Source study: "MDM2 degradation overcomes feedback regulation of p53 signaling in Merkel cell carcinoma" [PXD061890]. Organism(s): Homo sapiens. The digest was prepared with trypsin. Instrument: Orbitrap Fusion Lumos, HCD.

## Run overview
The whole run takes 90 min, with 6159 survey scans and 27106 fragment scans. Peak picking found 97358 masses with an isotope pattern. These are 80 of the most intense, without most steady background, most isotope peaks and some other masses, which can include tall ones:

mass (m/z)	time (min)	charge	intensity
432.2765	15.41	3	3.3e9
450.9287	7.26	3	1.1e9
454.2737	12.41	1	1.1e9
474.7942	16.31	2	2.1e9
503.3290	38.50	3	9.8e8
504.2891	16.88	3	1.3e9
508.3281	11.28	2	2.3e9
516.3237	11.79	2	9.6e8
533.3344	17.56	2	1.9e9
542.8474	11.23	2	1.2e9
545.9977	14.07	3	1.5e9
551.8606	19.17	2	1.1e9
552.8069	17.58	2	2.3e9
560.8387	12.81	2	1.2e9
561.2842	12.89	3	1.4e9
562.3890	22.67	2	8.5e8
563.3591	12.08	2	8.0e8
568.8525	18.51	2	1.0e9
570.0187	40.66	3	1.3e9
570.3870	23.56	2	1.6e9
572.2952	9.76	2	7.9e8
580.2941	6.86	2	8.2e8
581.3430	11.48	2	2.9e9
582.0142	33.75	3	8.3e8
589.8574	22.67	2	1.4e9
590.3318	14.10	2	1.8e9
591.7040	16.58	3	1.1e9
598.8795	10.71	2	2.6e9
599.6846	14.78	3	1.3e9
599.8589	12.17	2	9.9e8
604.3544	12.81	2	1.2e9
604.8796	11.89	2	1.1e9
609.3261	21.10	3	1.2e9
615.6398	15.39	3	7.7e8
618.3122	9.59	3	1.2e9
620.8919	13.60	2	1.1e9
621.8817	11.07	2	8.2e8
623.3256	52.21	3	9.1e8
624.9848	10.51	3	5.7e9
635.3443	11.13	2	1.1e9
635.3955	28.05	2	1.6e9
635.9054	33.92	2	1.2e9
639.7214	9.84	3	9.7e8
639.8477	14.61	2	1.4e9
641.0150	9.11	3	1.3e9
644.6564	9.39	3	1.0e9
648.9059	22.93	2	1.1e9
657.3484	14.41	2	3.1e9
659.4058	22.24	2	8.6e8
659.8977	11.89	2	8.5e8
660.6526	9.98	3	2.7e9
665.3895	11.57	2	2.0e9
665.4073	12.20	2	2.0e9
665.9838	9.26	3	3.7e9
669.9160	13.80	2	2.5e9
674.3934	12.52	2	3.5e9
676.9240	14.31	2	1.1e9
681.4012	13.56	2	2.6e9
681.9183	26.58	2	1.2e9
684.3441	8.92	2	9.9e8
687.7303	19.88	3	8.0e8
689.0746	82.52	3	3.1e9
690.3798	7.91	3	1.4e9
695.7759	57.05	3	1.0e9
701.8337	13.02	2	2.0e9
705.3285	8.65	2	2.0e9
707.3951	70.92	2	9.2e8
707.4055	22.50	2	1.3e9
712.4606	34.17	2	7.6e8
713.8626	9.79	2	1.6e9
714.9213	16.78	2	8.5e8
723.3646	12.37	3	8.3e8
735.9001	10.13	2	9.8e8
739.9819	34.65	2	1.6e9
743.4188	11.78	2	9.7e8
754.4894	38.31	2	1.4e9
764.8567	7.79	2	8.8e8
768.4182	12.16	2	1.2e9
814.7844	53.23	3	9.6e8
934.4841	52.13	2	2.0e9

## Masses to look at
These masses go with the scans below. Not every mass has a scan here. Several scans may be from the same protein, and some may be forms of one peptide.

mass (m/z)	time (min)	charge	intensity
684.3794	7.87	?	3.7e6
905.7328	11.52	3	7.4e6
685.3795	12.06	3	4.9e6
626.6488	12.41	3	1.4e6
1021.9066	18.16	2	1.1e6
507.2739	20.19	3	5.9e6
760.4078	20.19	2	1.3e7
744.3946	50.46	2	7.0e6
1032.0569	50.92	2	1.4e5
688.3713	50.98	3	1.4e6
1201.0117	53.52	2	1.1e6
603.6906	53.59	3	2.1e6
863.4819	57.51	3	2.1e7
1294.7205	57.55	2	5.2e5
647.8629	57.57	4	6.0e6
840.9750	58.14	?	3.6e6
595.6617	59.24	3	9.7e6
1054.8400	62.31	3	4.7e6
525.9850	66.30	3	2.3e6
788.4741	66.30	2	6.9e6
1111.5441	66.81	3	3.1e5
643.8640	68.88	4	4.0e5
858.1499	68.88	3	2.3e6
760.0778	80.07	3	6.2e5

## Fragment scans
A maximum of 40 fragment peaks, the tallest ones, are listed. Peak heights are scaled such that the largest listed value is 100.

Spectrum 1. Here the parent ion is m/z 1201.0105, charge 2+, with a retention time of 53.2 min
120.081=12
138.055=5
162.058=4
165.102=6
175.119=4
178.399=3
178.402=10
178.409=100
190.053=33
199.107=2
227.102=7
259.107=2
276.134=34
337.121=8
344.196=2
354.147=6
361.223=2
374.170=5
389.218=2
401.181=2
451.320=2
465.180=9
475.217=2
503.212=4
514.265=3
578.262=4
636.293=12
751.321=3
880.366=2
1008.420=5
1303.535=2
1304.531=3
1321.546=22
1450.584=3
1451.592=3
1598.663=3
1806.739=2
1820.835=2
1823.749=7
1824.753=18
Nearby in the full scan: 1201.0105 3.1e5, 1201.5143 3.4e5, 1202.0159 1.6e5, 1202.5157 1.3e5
Likeliest peptide: [Acetyl]-M[Oxidation]FQIPEFEPSEQEDSSSAER (prob. 99%)
What each peak is: 120.081: imm(F); 162.058: a_1; 175.119: y_1; 190.053: b_1; 337.121: b_2; 374.170: int. PEF; 389.218: int. FQI; 401.181: b_3-CH4SO; 465.180: b_3; 503.212: int. PEFE; 514.265: b_4-CH4SO; 578.262: b_4; 636.293: y_6; 751.321: y_7; 880.366: y_8; 1008.420: y_9; 1303.535: y_12-H2O; 1304.531: y_12-NH3; 1321.546: y_12; 1450.584: y_13; 1451.592: y_13 isotope; 1806.739: y_16-NH3; 1823.749: y_16

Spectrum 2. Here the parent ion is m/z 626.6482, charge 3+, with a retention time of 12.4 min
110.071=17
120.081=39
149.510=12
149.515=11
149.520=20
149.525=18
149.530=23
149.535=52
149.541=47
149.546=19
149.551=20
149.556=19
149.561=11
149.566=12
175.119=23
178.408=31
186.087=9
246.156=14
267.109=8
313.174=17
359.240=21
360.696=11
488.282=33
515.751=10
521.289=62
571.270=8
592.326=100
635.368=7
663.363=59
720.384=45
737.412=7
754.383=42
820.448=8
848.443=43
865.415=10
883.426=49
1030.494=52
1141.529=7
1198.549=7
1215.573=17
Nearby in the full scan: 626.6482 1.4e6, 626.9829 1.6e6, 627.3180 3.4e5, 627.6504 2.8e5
Likeliest peptide: [TMTpro]-TDAAGQFEEHELAR (prob. 99%)
What each peak is: 110.071: imm(H); 120.081: imm(F); 175.119: y_1; 186.087: int. GQ; 246.156: y_2; 267.109: int. EH; 313.174: y_5 2+; 359.240: y_3; 488.282: y_4; 515.751: y_8 2+; 521.289: b_2; 571.270: y_9-NH3 2+; 592.326: b_3; 635.368: a_4; 663.363: b_4; 720.384: b_5; 754.383: y_6; 820.448: a_6; 848.443: b_6; 865.415: y_7-H2O; 883.426: y_7; 1030.494: y_8; 1141.529: y_9-NH3; 1198.549: y_10-NH3; 1215.573: y_10

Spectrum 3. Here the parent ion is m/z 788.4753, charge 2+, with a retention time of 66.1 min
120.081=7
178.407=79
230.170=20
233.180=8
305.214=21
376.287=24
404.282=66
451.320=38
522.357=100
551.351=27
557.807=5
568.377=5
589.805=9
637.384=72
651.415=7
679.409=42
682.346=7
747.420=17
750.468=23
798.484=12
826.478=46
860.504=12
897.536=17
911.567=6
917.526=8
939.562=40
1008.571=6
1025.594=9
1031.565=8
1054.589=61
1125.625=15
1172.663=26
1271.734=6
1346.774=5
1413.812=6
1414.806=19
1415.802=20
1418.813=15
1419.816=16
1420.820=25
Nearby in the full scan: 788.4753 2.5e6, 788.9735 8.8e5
Likeliest peptide: [TMTpro]-VFQFLN[Deamidated]AK[TMTpro] (prob. 99%)
What each peak is: 120.081: imm(F); 305.214: tag ion; 376.287: a_1; 404.282: b_1; 451.320: y_1; 522.357: y_2; 551.351: b_2; 637.384: y_3; 651.415: a_3; 679.409: b_3; 750.468: y_4; 798.484: a_4; 826.478: b_4; 897.536: y_5; 911.567: a_5; 939.562: b_5; 1008.571: y_6-NH3; 1025.594: y_6; 1054.589: b_6; 1125.625: b_7; 1172.663: y_7

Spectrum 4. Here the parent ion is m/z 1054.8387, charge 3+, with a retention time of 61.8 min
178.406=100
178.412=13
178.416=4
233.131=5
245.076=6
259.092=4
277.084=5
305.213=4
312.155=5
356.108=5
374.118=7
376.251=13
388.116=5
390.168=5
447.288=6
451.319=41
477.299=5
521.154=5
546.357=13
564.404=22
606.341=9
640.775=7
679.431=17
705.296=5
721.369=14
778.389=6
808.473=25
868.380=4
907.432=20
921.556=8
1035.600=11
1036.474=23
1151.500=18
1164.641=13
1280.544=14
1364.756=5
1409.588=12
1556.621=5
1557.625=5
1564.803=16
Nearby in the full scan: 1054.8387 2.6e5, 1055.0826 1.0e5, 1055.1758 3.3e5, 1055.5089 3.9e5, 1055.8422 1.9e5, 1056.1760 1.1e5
Likeliest peptide: [TMTpro]-ATEDGEEDEEM[Oxidation]IESIENLEDLK[TMTpro] (prob. 99%)
What each peak is: 245.076: int. ED; 259.092: int. EE; 277.084: int. EM[Oxidation]; 305.213: tag ion; 356.108: int. EED-H2O; 374.118: int. EED; 376.251: b_1; 390.168: int. EM[Oxidation]I; 451.319: y_1; 477.299: b_2; 521.154: int. DEEM[Oxidation]; 564.404: y_2; 606.341: b_3; 679.431: y_3; 721.369: b_4; 778.389: b_5; 808.473: y_4; 907.432: b_6; 921.556: y_5; 1035.600: y_6; 1036.474: b_7; 1151.500: b_8; 1164.641: y_7; 1280.544: b_9; 1364.756: y_9; 1409.588: b_10; 1556.621: b_11; 1557.625: b_11 isotope

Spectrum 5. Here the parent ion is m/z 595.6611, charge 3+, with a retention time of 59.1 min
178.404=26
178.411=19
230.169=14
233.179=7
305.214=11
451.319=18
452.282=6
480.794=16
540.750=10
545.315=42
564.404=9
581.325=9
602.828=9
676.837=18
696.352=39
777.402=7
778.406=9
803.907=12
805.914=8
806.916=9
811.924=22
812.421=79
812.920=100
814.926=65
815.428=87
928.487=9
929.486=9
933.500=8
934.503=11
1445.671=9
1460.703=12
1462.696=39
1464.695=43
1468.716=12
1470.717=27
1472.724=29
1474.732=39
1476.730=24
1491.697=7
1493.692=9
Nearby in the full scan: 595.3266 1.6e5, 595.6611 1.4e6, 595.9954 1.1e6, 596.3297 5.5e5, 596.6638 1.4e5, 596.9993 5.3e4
Likeliest peptide: [TMTpro]-FEDENFILK[TMTpro] with a sodium ion in place of a proton (+21.982 Da); the site is not settled (prob. 40%)
What each peak is: 305.214: tag ion; 451.319: y_1; 452.282: b_1; 545.315: y_6 2+; 564.404: y_2; 581.325: b_2; 602.828: y_7 2+; 696.352: b_3

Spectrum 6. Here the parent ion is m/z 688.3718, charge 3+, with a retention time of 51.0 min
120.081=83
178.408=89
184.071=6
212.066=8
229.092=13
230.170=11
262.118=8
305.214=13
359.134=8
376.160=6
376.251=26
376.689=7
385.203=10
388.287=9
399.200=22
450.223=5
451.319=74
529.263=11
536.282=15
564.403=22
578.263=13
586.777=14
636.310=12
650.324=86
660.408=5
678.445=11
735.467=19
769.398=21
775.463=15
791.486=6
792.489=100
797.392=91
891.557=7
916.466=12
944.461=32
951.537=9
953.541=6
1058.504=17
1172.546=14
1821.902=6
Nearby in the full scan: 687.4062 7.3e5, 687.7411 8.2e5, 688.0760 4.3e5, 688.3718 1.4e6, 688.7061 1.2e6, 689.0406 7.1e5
Likeliest peptide: [TMTpro]-AC[Carbamidomethyl]NFFNNVGGNLK[TMTpro] (prob. 99%)
What each peak is: 120.081: imm(F); 229.092: int. NN; 262.118: int. NF; 305.214: tag ion; 376.160: int. FNN; 376.251: b_1; 451.319: y_1; 536.282: b_2; 564.403: y_2; 650.324: b_3; 678.445: y_3; 735.467: y_4; 769.398: a_4; 775.463: y_5-NH3; 792.489: y_5; 797.392: b_4; 891.557: y_6; 916.466: a_5; 944.461: b_5; 1058.504: b_6; 1172.546: b_7

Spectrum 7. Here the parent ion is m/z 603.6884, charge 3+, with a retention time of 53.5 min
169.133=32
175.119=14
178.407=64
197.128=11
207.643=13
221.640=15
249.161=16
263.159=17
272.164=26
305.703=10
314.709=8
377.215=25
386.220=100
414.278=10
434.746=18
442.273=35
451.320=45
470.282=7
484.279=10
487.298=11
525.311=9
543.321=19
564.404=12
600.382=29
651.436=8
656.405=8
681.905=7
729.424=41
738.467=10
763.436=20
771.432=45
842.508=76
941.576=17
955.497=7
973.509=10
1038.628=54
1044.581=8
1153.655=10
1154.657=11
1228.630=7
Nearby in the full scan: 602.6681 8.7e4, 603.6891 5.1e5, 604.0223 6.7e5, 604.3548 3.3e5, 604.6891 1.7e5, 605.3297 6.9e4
Likeliest peptide: [TMTpro]-HTLDPVLELQLAR (prob. 99%)
What each peak is: 169.133: int. PV-CO; 175.119: y_1; 197.128: int. PV; 221.640: b_1 2+; 263.159: b_2-H2O 2+; 272.164: b_2 2+; 377.215: b_4-H2O 2+; 386.220: b_4 2+; 414.278: a_1; 434.746: b_5 2+; 442.273: b_1; 484.279: b_6 2+; 487.298: y_4; 525.311: b_2-H2O; 543.321: b_2; 600.382: y_5; 656.405: b_3; 729.424: y_6; 771.432: b_4; 842.508: y_7; 941.576: y_8; 1038.628: y_9; 1153.655: y_10; 1154.657: y_10 isotope

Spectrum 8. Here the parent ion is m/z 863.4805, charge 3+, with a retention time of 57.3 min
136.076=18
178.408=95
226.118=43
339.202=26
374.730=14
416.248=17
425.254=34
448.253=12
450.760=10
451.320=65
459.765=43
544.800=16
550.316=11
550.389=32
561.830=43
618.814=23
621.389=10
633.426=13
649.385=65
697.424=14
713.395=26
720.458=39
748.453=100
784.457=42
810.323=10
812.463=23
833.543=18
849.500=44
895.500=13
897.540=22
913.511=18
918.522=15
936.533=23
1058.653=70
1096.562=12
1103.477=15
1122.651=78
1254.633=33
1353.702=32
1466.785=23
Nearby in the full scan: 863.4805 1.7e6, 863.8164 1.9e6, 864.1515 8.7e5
Likeliest peptide: [TMTpro]-TSGVVTSC[Carbamidomethyl]TGVLPQLSM[Oxidation]VK[TMTpro] (prob. 99%)
What each peak is: 226.118: int. PQ; 339.202: int. LPQ; 451.320: y_1; 550.316: b_3; 550.389: y_2; 561.830: y_7 2+; 621.389: a_4; 633.426: y_3-CH4SO; 649.385: b_4; 697.424: y_3; 720.458: a_5; 748.453: b_5; 784.457: y_4; 833.543: y_5-CH4SO; 849.500: b_6; 897.540: y_5; 918.522: b_7-H2O; 936.533: b_7; 1058.653: y_7-CH4SO; 1096.562: b_8; 1122.651: y_7; 1254.633: b_10; 1353.702: b_11; 1466.785: b_12

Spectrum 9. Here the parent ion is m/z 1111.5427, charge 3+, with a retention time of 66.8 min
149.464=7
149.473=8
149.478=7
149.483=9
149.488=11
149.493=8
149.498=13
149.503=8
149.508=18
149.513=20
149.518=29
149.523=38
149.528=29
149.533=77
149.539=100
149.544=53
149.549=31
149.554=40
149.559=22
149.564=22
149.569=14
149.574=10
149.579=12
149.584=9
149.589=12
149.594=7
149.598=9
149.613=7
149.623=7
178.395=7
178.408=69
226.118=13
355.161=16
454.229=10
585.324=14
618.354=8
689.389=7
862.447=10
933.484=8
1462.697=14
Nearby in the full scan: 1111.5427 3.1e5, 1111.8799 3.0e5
Likeliest peptide: [TMTpro]-EEEGLANGSAAEPAM[Oxidation]PNTYGVEPLPQEVL (prob. 55%)
What each peak is: 585.324: y_5; 862.447: b_5; 933.484: b_6; 1462.697: b_12

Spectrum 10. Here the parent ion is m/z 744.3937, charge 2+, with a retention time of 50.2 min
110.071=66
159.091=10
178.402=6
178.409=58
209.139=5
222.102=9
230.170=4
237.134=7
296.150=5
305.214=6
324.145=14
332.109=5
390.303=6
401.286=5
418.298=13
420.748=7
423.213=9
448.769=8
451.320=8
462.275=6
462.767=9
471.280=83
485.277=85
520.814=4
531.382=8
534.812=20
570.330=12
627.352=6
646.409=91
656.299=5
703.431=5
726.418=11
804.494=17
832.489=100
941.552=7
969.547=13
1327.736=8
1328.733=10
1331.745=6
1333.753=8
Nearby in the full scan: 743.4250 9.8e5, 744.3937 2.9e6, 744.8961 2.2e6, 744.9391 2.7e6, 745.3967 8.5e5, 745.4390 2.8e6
Likeliest peptide: [TMTpro]-ILDWHVANTD (prob. 99%)
What each peak is: 110.071: imm(H); 159.091: imm(W); 209.139: int. HV-CO; 237.134: int. HV; 296.150: int. WH-CO; 305.214: tag ion; 324.145: int. WH; 332.109: y_3-NH3; 390.303: a_1; 418.298: b_1; 423.213: int. WHV; 485.277: b_5 2+; 531.382: b_2; 534.812: b_6 2+; 570.330: b_7 2+; 627.352: b_8 2+; 646.409: b_3; 656.299: y_6; 804.494: a_4; 832.489: b_4; 941.552: a_5; 969.547: b_5

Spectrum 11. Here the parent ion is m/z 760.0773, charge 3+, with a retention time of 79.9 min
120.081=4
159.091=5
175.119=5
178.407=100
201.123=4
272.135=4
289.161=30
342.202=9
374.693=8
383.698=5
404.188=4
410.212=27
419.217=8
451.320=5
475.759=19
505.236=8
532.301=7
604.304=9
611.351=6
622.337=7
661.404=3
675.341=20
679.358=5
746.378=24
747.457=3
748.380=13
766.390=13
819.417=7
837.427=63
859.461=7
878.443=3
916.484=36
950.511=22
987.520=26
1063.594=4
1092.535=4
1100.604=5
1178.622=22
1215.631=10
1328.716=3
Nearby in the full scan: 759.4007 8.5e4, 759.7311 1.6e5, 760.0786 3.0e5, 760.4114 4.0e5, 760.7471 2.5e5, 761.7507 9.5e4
Likeliest peptide: [TMTpro]-STEGSAILDIAGLAAVTDNR (prob. 99%)
What each peak is: 175.119: y_1; 201.123: int. VT; 272.135: y_2-NH3; 289.161: y_2; 342.202: int. ILD; 404.188: y_3; 505.236: y_4; 604.304: y_5; 622.337: b_3; 675.341: y_6; 679.358: b_4; 746.378: y_7; 748.380: b_5-H2O; 766.390: b_5; 819.417: b_6-H2O; 837.427: b_6; 859.461: y_8; 916.484: y_9; 950.511: b_7; 987.520: y_10; 1063.594: b_8; 1100.604: y_11; 1178.622: b_9; 1215.631: y_12; 1328.716: y_13

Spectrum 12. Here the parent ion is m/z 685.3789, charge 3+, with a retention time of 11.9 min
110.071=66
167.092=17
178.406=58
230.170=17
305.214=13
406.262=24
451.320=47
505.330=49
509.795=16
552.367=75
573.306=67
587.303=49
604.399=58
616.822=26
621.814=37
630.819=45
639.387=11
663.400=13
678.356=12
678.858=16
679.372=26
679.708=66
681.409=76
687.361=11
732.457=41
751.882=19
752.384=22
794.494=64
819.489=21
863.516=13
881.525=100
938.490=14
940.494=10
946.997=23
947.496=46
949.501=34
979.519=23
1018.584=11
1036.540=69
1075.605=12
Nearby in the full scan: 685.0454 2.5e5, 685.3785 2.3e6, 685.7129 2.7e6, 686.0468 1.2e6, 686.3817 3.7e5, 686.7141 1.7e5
Likeliest peptide: [TMTpro]-TVVQSC[Carbamidomethyl]GHSLETK[TMTpro] (prob. 99%)
What each peak is: 110.071: imm(H); 305.214: tag ion; 406.262: b_1; 451.320: y_1; 505.330: b_2; 509.795: y_6 2+; 552.367: y_2; 587.303: b_8 2+; 604.399: b_3; 621.814: b_9-H2O 2+; 630.819: b_9 2+; 663.400: y_3-H2O; 678.356: b_10-H2O 2+; 678.858: b_10-H2O 2+ isotope; 679.372: precursor-H2O 3+; 679.708: precursor-NH3 3+; 681.409: y_3; 687.361: b_10 2+; 732.457: b_4; 751.882: b_11 2+; 752.384: b_11 2+ isotope; 794.494: y_4; 819.489: b_5; 863.516: y_5-H2O; 881.525: y_5; 979.519: b_6; 1018.584: y_6; 1036.540: b_7; 1075.605: y_7

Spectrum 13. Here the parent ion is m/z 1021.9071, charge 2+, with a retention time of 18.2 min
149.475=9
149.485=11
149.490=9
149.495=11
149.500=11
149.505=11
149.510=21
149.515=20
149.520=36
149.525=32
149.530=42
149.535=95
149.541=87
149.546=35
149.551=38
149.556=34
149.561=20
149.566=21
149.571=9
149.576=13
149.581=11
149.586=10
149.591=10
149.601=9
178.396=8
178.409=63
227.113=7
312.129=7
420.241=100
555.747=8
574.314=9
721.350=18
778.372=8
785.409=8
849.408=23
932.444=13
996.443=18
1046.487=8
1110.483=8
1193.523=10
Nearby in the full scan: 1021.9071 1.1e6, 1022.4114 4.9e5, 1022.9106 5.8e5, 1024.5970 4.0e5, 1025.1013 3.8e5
Likeliest peptide: none found

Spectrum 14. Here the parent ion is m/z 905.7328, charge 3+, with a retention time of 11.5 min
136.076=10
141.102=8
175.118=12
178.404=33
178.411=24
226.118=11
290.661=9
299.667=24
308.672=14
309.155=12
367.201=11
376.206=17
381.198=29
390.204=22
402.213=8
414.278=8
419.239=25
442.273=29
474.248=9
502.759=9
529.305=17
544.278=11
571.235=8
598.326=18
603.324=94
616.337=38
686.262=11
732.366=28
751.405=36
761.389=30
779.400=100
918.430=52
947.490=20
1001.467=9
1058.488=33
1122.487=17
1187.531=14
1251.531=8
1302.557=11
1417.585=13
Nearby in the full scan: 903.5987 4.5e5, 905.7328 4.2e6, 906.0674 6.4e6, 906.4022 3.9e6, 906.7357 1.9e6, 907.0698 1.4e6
Likeliest peptide: [TMTpro]-HSSYPAGTEDDEGM[Oxidation]GEEPSPFR (prob. 99%)
What each peak is: 136.076: imm(Y); 175.118: y_1; 226.118: int. PAG; 299.667: b_3-H2O 2+; 308.672: b_3 2+; 381.198: b_4-H2O 2+; 390.204: b_4 2+; 402.213: y_3-NH3; 414.278: a_1; 419.239: y_3; 442.273: b_1; 474.248: b_6 2+; 502.759: b_7 2+; 529.305: b_2; 544.278: b_8-H2O 2+; 571.235: int. PAGTED; 598.326: b_3-H2O; 603.324: y_5; 616.337: b_3; 732.366: y_6; 751.405: a_4; 761.389: b_4-H2O; 779.400: b_4; 918.430: y_8; 947.490: b_6; 1001.467: y_9-CH4SO; 1058.488: y_10-CH4SO; 1122.487: y_10; 1187.531: y_11-CH4SO; 1251.531: y_11; 1302.557: y_12-CH4SO; 1417.585: y_13-CH4SO

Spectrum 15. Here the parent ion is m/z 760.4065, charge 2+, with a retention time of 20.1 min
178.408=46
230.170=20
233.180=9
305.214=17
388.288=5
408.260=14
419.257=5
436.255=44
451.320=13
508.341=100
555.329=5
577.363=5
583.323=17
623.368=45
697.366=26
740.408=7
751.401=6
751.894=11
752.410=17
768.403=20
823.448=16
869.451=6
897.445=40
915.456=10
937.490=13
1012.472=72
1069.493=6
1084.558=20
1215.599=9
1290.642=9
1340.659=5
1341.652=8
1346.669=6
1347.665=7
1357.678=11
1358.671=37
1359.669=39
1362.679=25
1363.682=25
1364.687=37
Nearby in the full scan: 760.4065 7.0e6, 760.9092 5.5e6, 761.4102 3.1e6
Likeliest peptide: [TMTpro]-MFNAEN[Deamidated]GK[TMTpro] (prob. 99%)
What each peak is: 305.214: tag ion; 408.260: a_1; 436.255: b_1; 451.320: y_1; 508.341: y_2; 555.329: a_2; 583.323: b_2; 623.368: y_3; 697.366: b_3; 740.408: a_4; 751.401: precursor-H2O 2+; 751.894: precursor-NH3 2+; 752.410: y_4; 768.403: b_4; 823.448: y_5; 869.451: a_5; 897.445: b_5; 937.490: y_6; 1012.472: b_6; 1069.493: b_7; 1084.558: y_7

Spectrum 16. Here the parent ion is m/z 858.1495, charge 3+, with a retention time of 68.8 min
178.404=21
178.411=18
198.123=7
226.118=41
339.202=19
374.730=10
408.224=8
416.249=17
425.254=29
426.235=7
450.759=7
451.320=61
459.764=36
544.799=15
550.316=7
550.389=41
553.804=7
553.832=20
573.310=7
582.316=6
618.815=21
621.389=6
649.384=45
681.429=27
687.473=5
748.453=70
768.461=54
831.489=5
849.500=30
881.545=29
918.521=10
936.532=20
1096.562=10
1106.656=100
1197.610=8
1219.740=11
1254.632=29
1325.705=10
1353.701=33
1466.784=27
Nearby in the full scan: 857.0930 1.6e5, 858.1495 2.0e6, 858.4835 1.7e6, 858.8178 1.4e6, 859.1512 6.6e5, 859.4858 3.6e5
Compared with scan 8, this peptide measures about 15.99 Da lighter. Shared peaks include scan 8's b_6, b_7, b_8, b_10, b_11, b_12, y_1 and y_2. Shifted by that mass, divided by the ion's charge: that scan's y_3 to 681.429, y_4 to 768.461, y_5 to 881.545, y_7 to 1106.656, y_7 2+ to 553.832.
Likeliest peptide: [TMTpro]-TSGVVTSC[Carbamidomethyl]TGVLPQLSMVK[TMTpro] (prob. 99%)
What each peak is: 198.123: int. PQ-CO; 226.118: int. PQ; 339.202: int. LPQ; 426.235: int. PQLS; 451.320: y_1; 550.316: b_3; 550.389: y_2; 553.832: y_7 2+; 621.389: a_4; 649.384: b_4; 681.429: y_3; 748.453: b_5; 768.461: y_4; 831.489: b_6-H2O; 849.500: b_6; 881.545: y_5; 918.521: b_7-H2O; 936.532: b_7; 1096.562: b_8; 1106.656: y_7; 1197.610: b_9; 1219.740: y_8; 1254.632: b_10; 1325.705: a_11; 1353.701: b_11; 1466.784: b_12

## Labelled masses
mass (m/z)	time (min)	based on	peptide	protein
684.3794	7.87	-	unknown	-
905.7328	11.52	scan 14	[TMTpro]-HSSYPAGTEDDEGM[Oxidation]GEEPSPFR	BAD
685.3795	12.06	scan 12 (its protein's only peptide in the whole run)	[TMTpro]-TVVQSC[Carbamidomethyl]GHSLETK[TMTpro]	UBR1 (rests on one peptide)
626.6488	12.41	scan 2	[TMTpro]-TDAAGQFEEHELAR	VPS13D
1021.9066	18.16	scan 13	unknown	-
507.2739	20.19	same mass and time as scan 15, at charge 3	[TMTpro]-MFNAEN[Deamidated]GK[TMTpro]	TALDO1
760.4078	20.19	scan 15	[TMTpro]-MFNAEN[Deamidated]GK[TMTpro]	TALDO1
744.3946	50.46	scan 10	[TMTpro]-ILDWHVANTD	TALDO1
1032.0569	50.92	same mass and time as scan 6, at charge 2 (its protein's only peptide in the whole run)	[TMTpro]-AC[Carbamidomethyl]NFFNNVGGNLK[TMTpro]	NCOA4 (rests on one peptide)
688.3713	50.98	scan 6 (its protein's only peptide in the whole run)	[TMTpro]-AC[Carbamidomethyl]NFFNNVGGNLK[TMTpro]	NCOA4 (rests on one peptide)
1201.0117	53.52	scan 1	[Acetyl]-M[Oxidation]FQIPEFEPSEQEDSSSAER	BAD
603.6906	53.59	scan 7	[TMTpro]-HTLDPVLELQLAR	VPS13D
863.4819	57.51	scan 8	[TMTpro]-TSGVVTSC[Carbamidomethyl]TGVLPQLSM[Oxidation]VK[TMTpro]	MCM2
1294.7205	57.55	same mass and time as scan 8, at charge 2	[TMTpro]-TSGVVTSC[Carbamidomethyl]TGVLPQLSM[Oxidation]VK[TMTpro]	MCM2
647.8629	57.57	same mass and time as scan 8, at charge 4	[TMTpro]-TSGVVTSC[Carbamidomethyl]TGVLPQLSM[Oxidation]VK[TMTpro]	MCM2
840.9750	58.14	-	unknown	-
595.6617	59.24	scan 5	[TMTpro]-FEDENFILK[TMTpro] + a sodium ion in place of a proton (+21.982 Da) (site open) (only a guess)	PPIA, if the peptide is right
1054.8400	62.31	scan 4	[TMTpro]-ATEDGEEDEEM[Oxidation]IESIENLEDLK[TMTpro]	MCM2
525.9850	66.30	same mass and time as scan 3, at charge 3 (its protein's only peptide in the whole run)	[TMTpro]-VFQFLN[Deamidated]AK[TMTpro]	RPL24 (rests on one peptide)
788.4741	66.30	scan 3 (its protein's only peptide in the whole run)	[TMTpro]-VFQFLN[Deamidated]AK[TMTpro]	RPL24 (rests on one peptide)
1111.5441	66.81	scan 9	[TMTpro]-EEEGLANGSAAEPAM[Oxidation]PNTYGVEPLPQEVL (uncertain)	MCM2, if the peptide is right
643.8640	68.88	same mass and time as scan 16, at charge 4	[TMTpro]-TSGVVTSC[Carbamidomethyl]TGVLPQLSMVK[TMTpro]	MCM2
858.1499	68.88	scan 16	[TMTpro]-TSGVVTSC[Carbamidomethyl]TGVLPQLSMVK[TMTpro]	MCM2
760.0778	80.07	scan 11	[TMTpro]-STEGSAILDIAGLAAVTDNR	VPS13D

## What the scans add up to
- Scans 1 and 14: 2 peptides of Bcl2-associated agonist of cell death (BAD, Q92934). These scans cover residues 1-20 and 73-94 of its 168 residues.
- Scans 2, 7 and 11: 3 peptides of Intermembrane lipid transfer protein VPS13D (VPS13D, Q5THJ4). These scans cover residues 2632-2644, 3303-3316 and 3675-3694 of its 4388 residues.
- Scans 4, 8 and 16: 2 peptides of DNA replication licensing factor MCM2 (MCM2, P49736). These scans cover residues 157-178 and 308-326 of its 904 residues. Scan 9 may belong here too.
- Scans 10 and 15: 2 peptides of Transaldolase (TALDO1, P37837). These scans cover residues 193-202 and 330-337 of its 337 residues.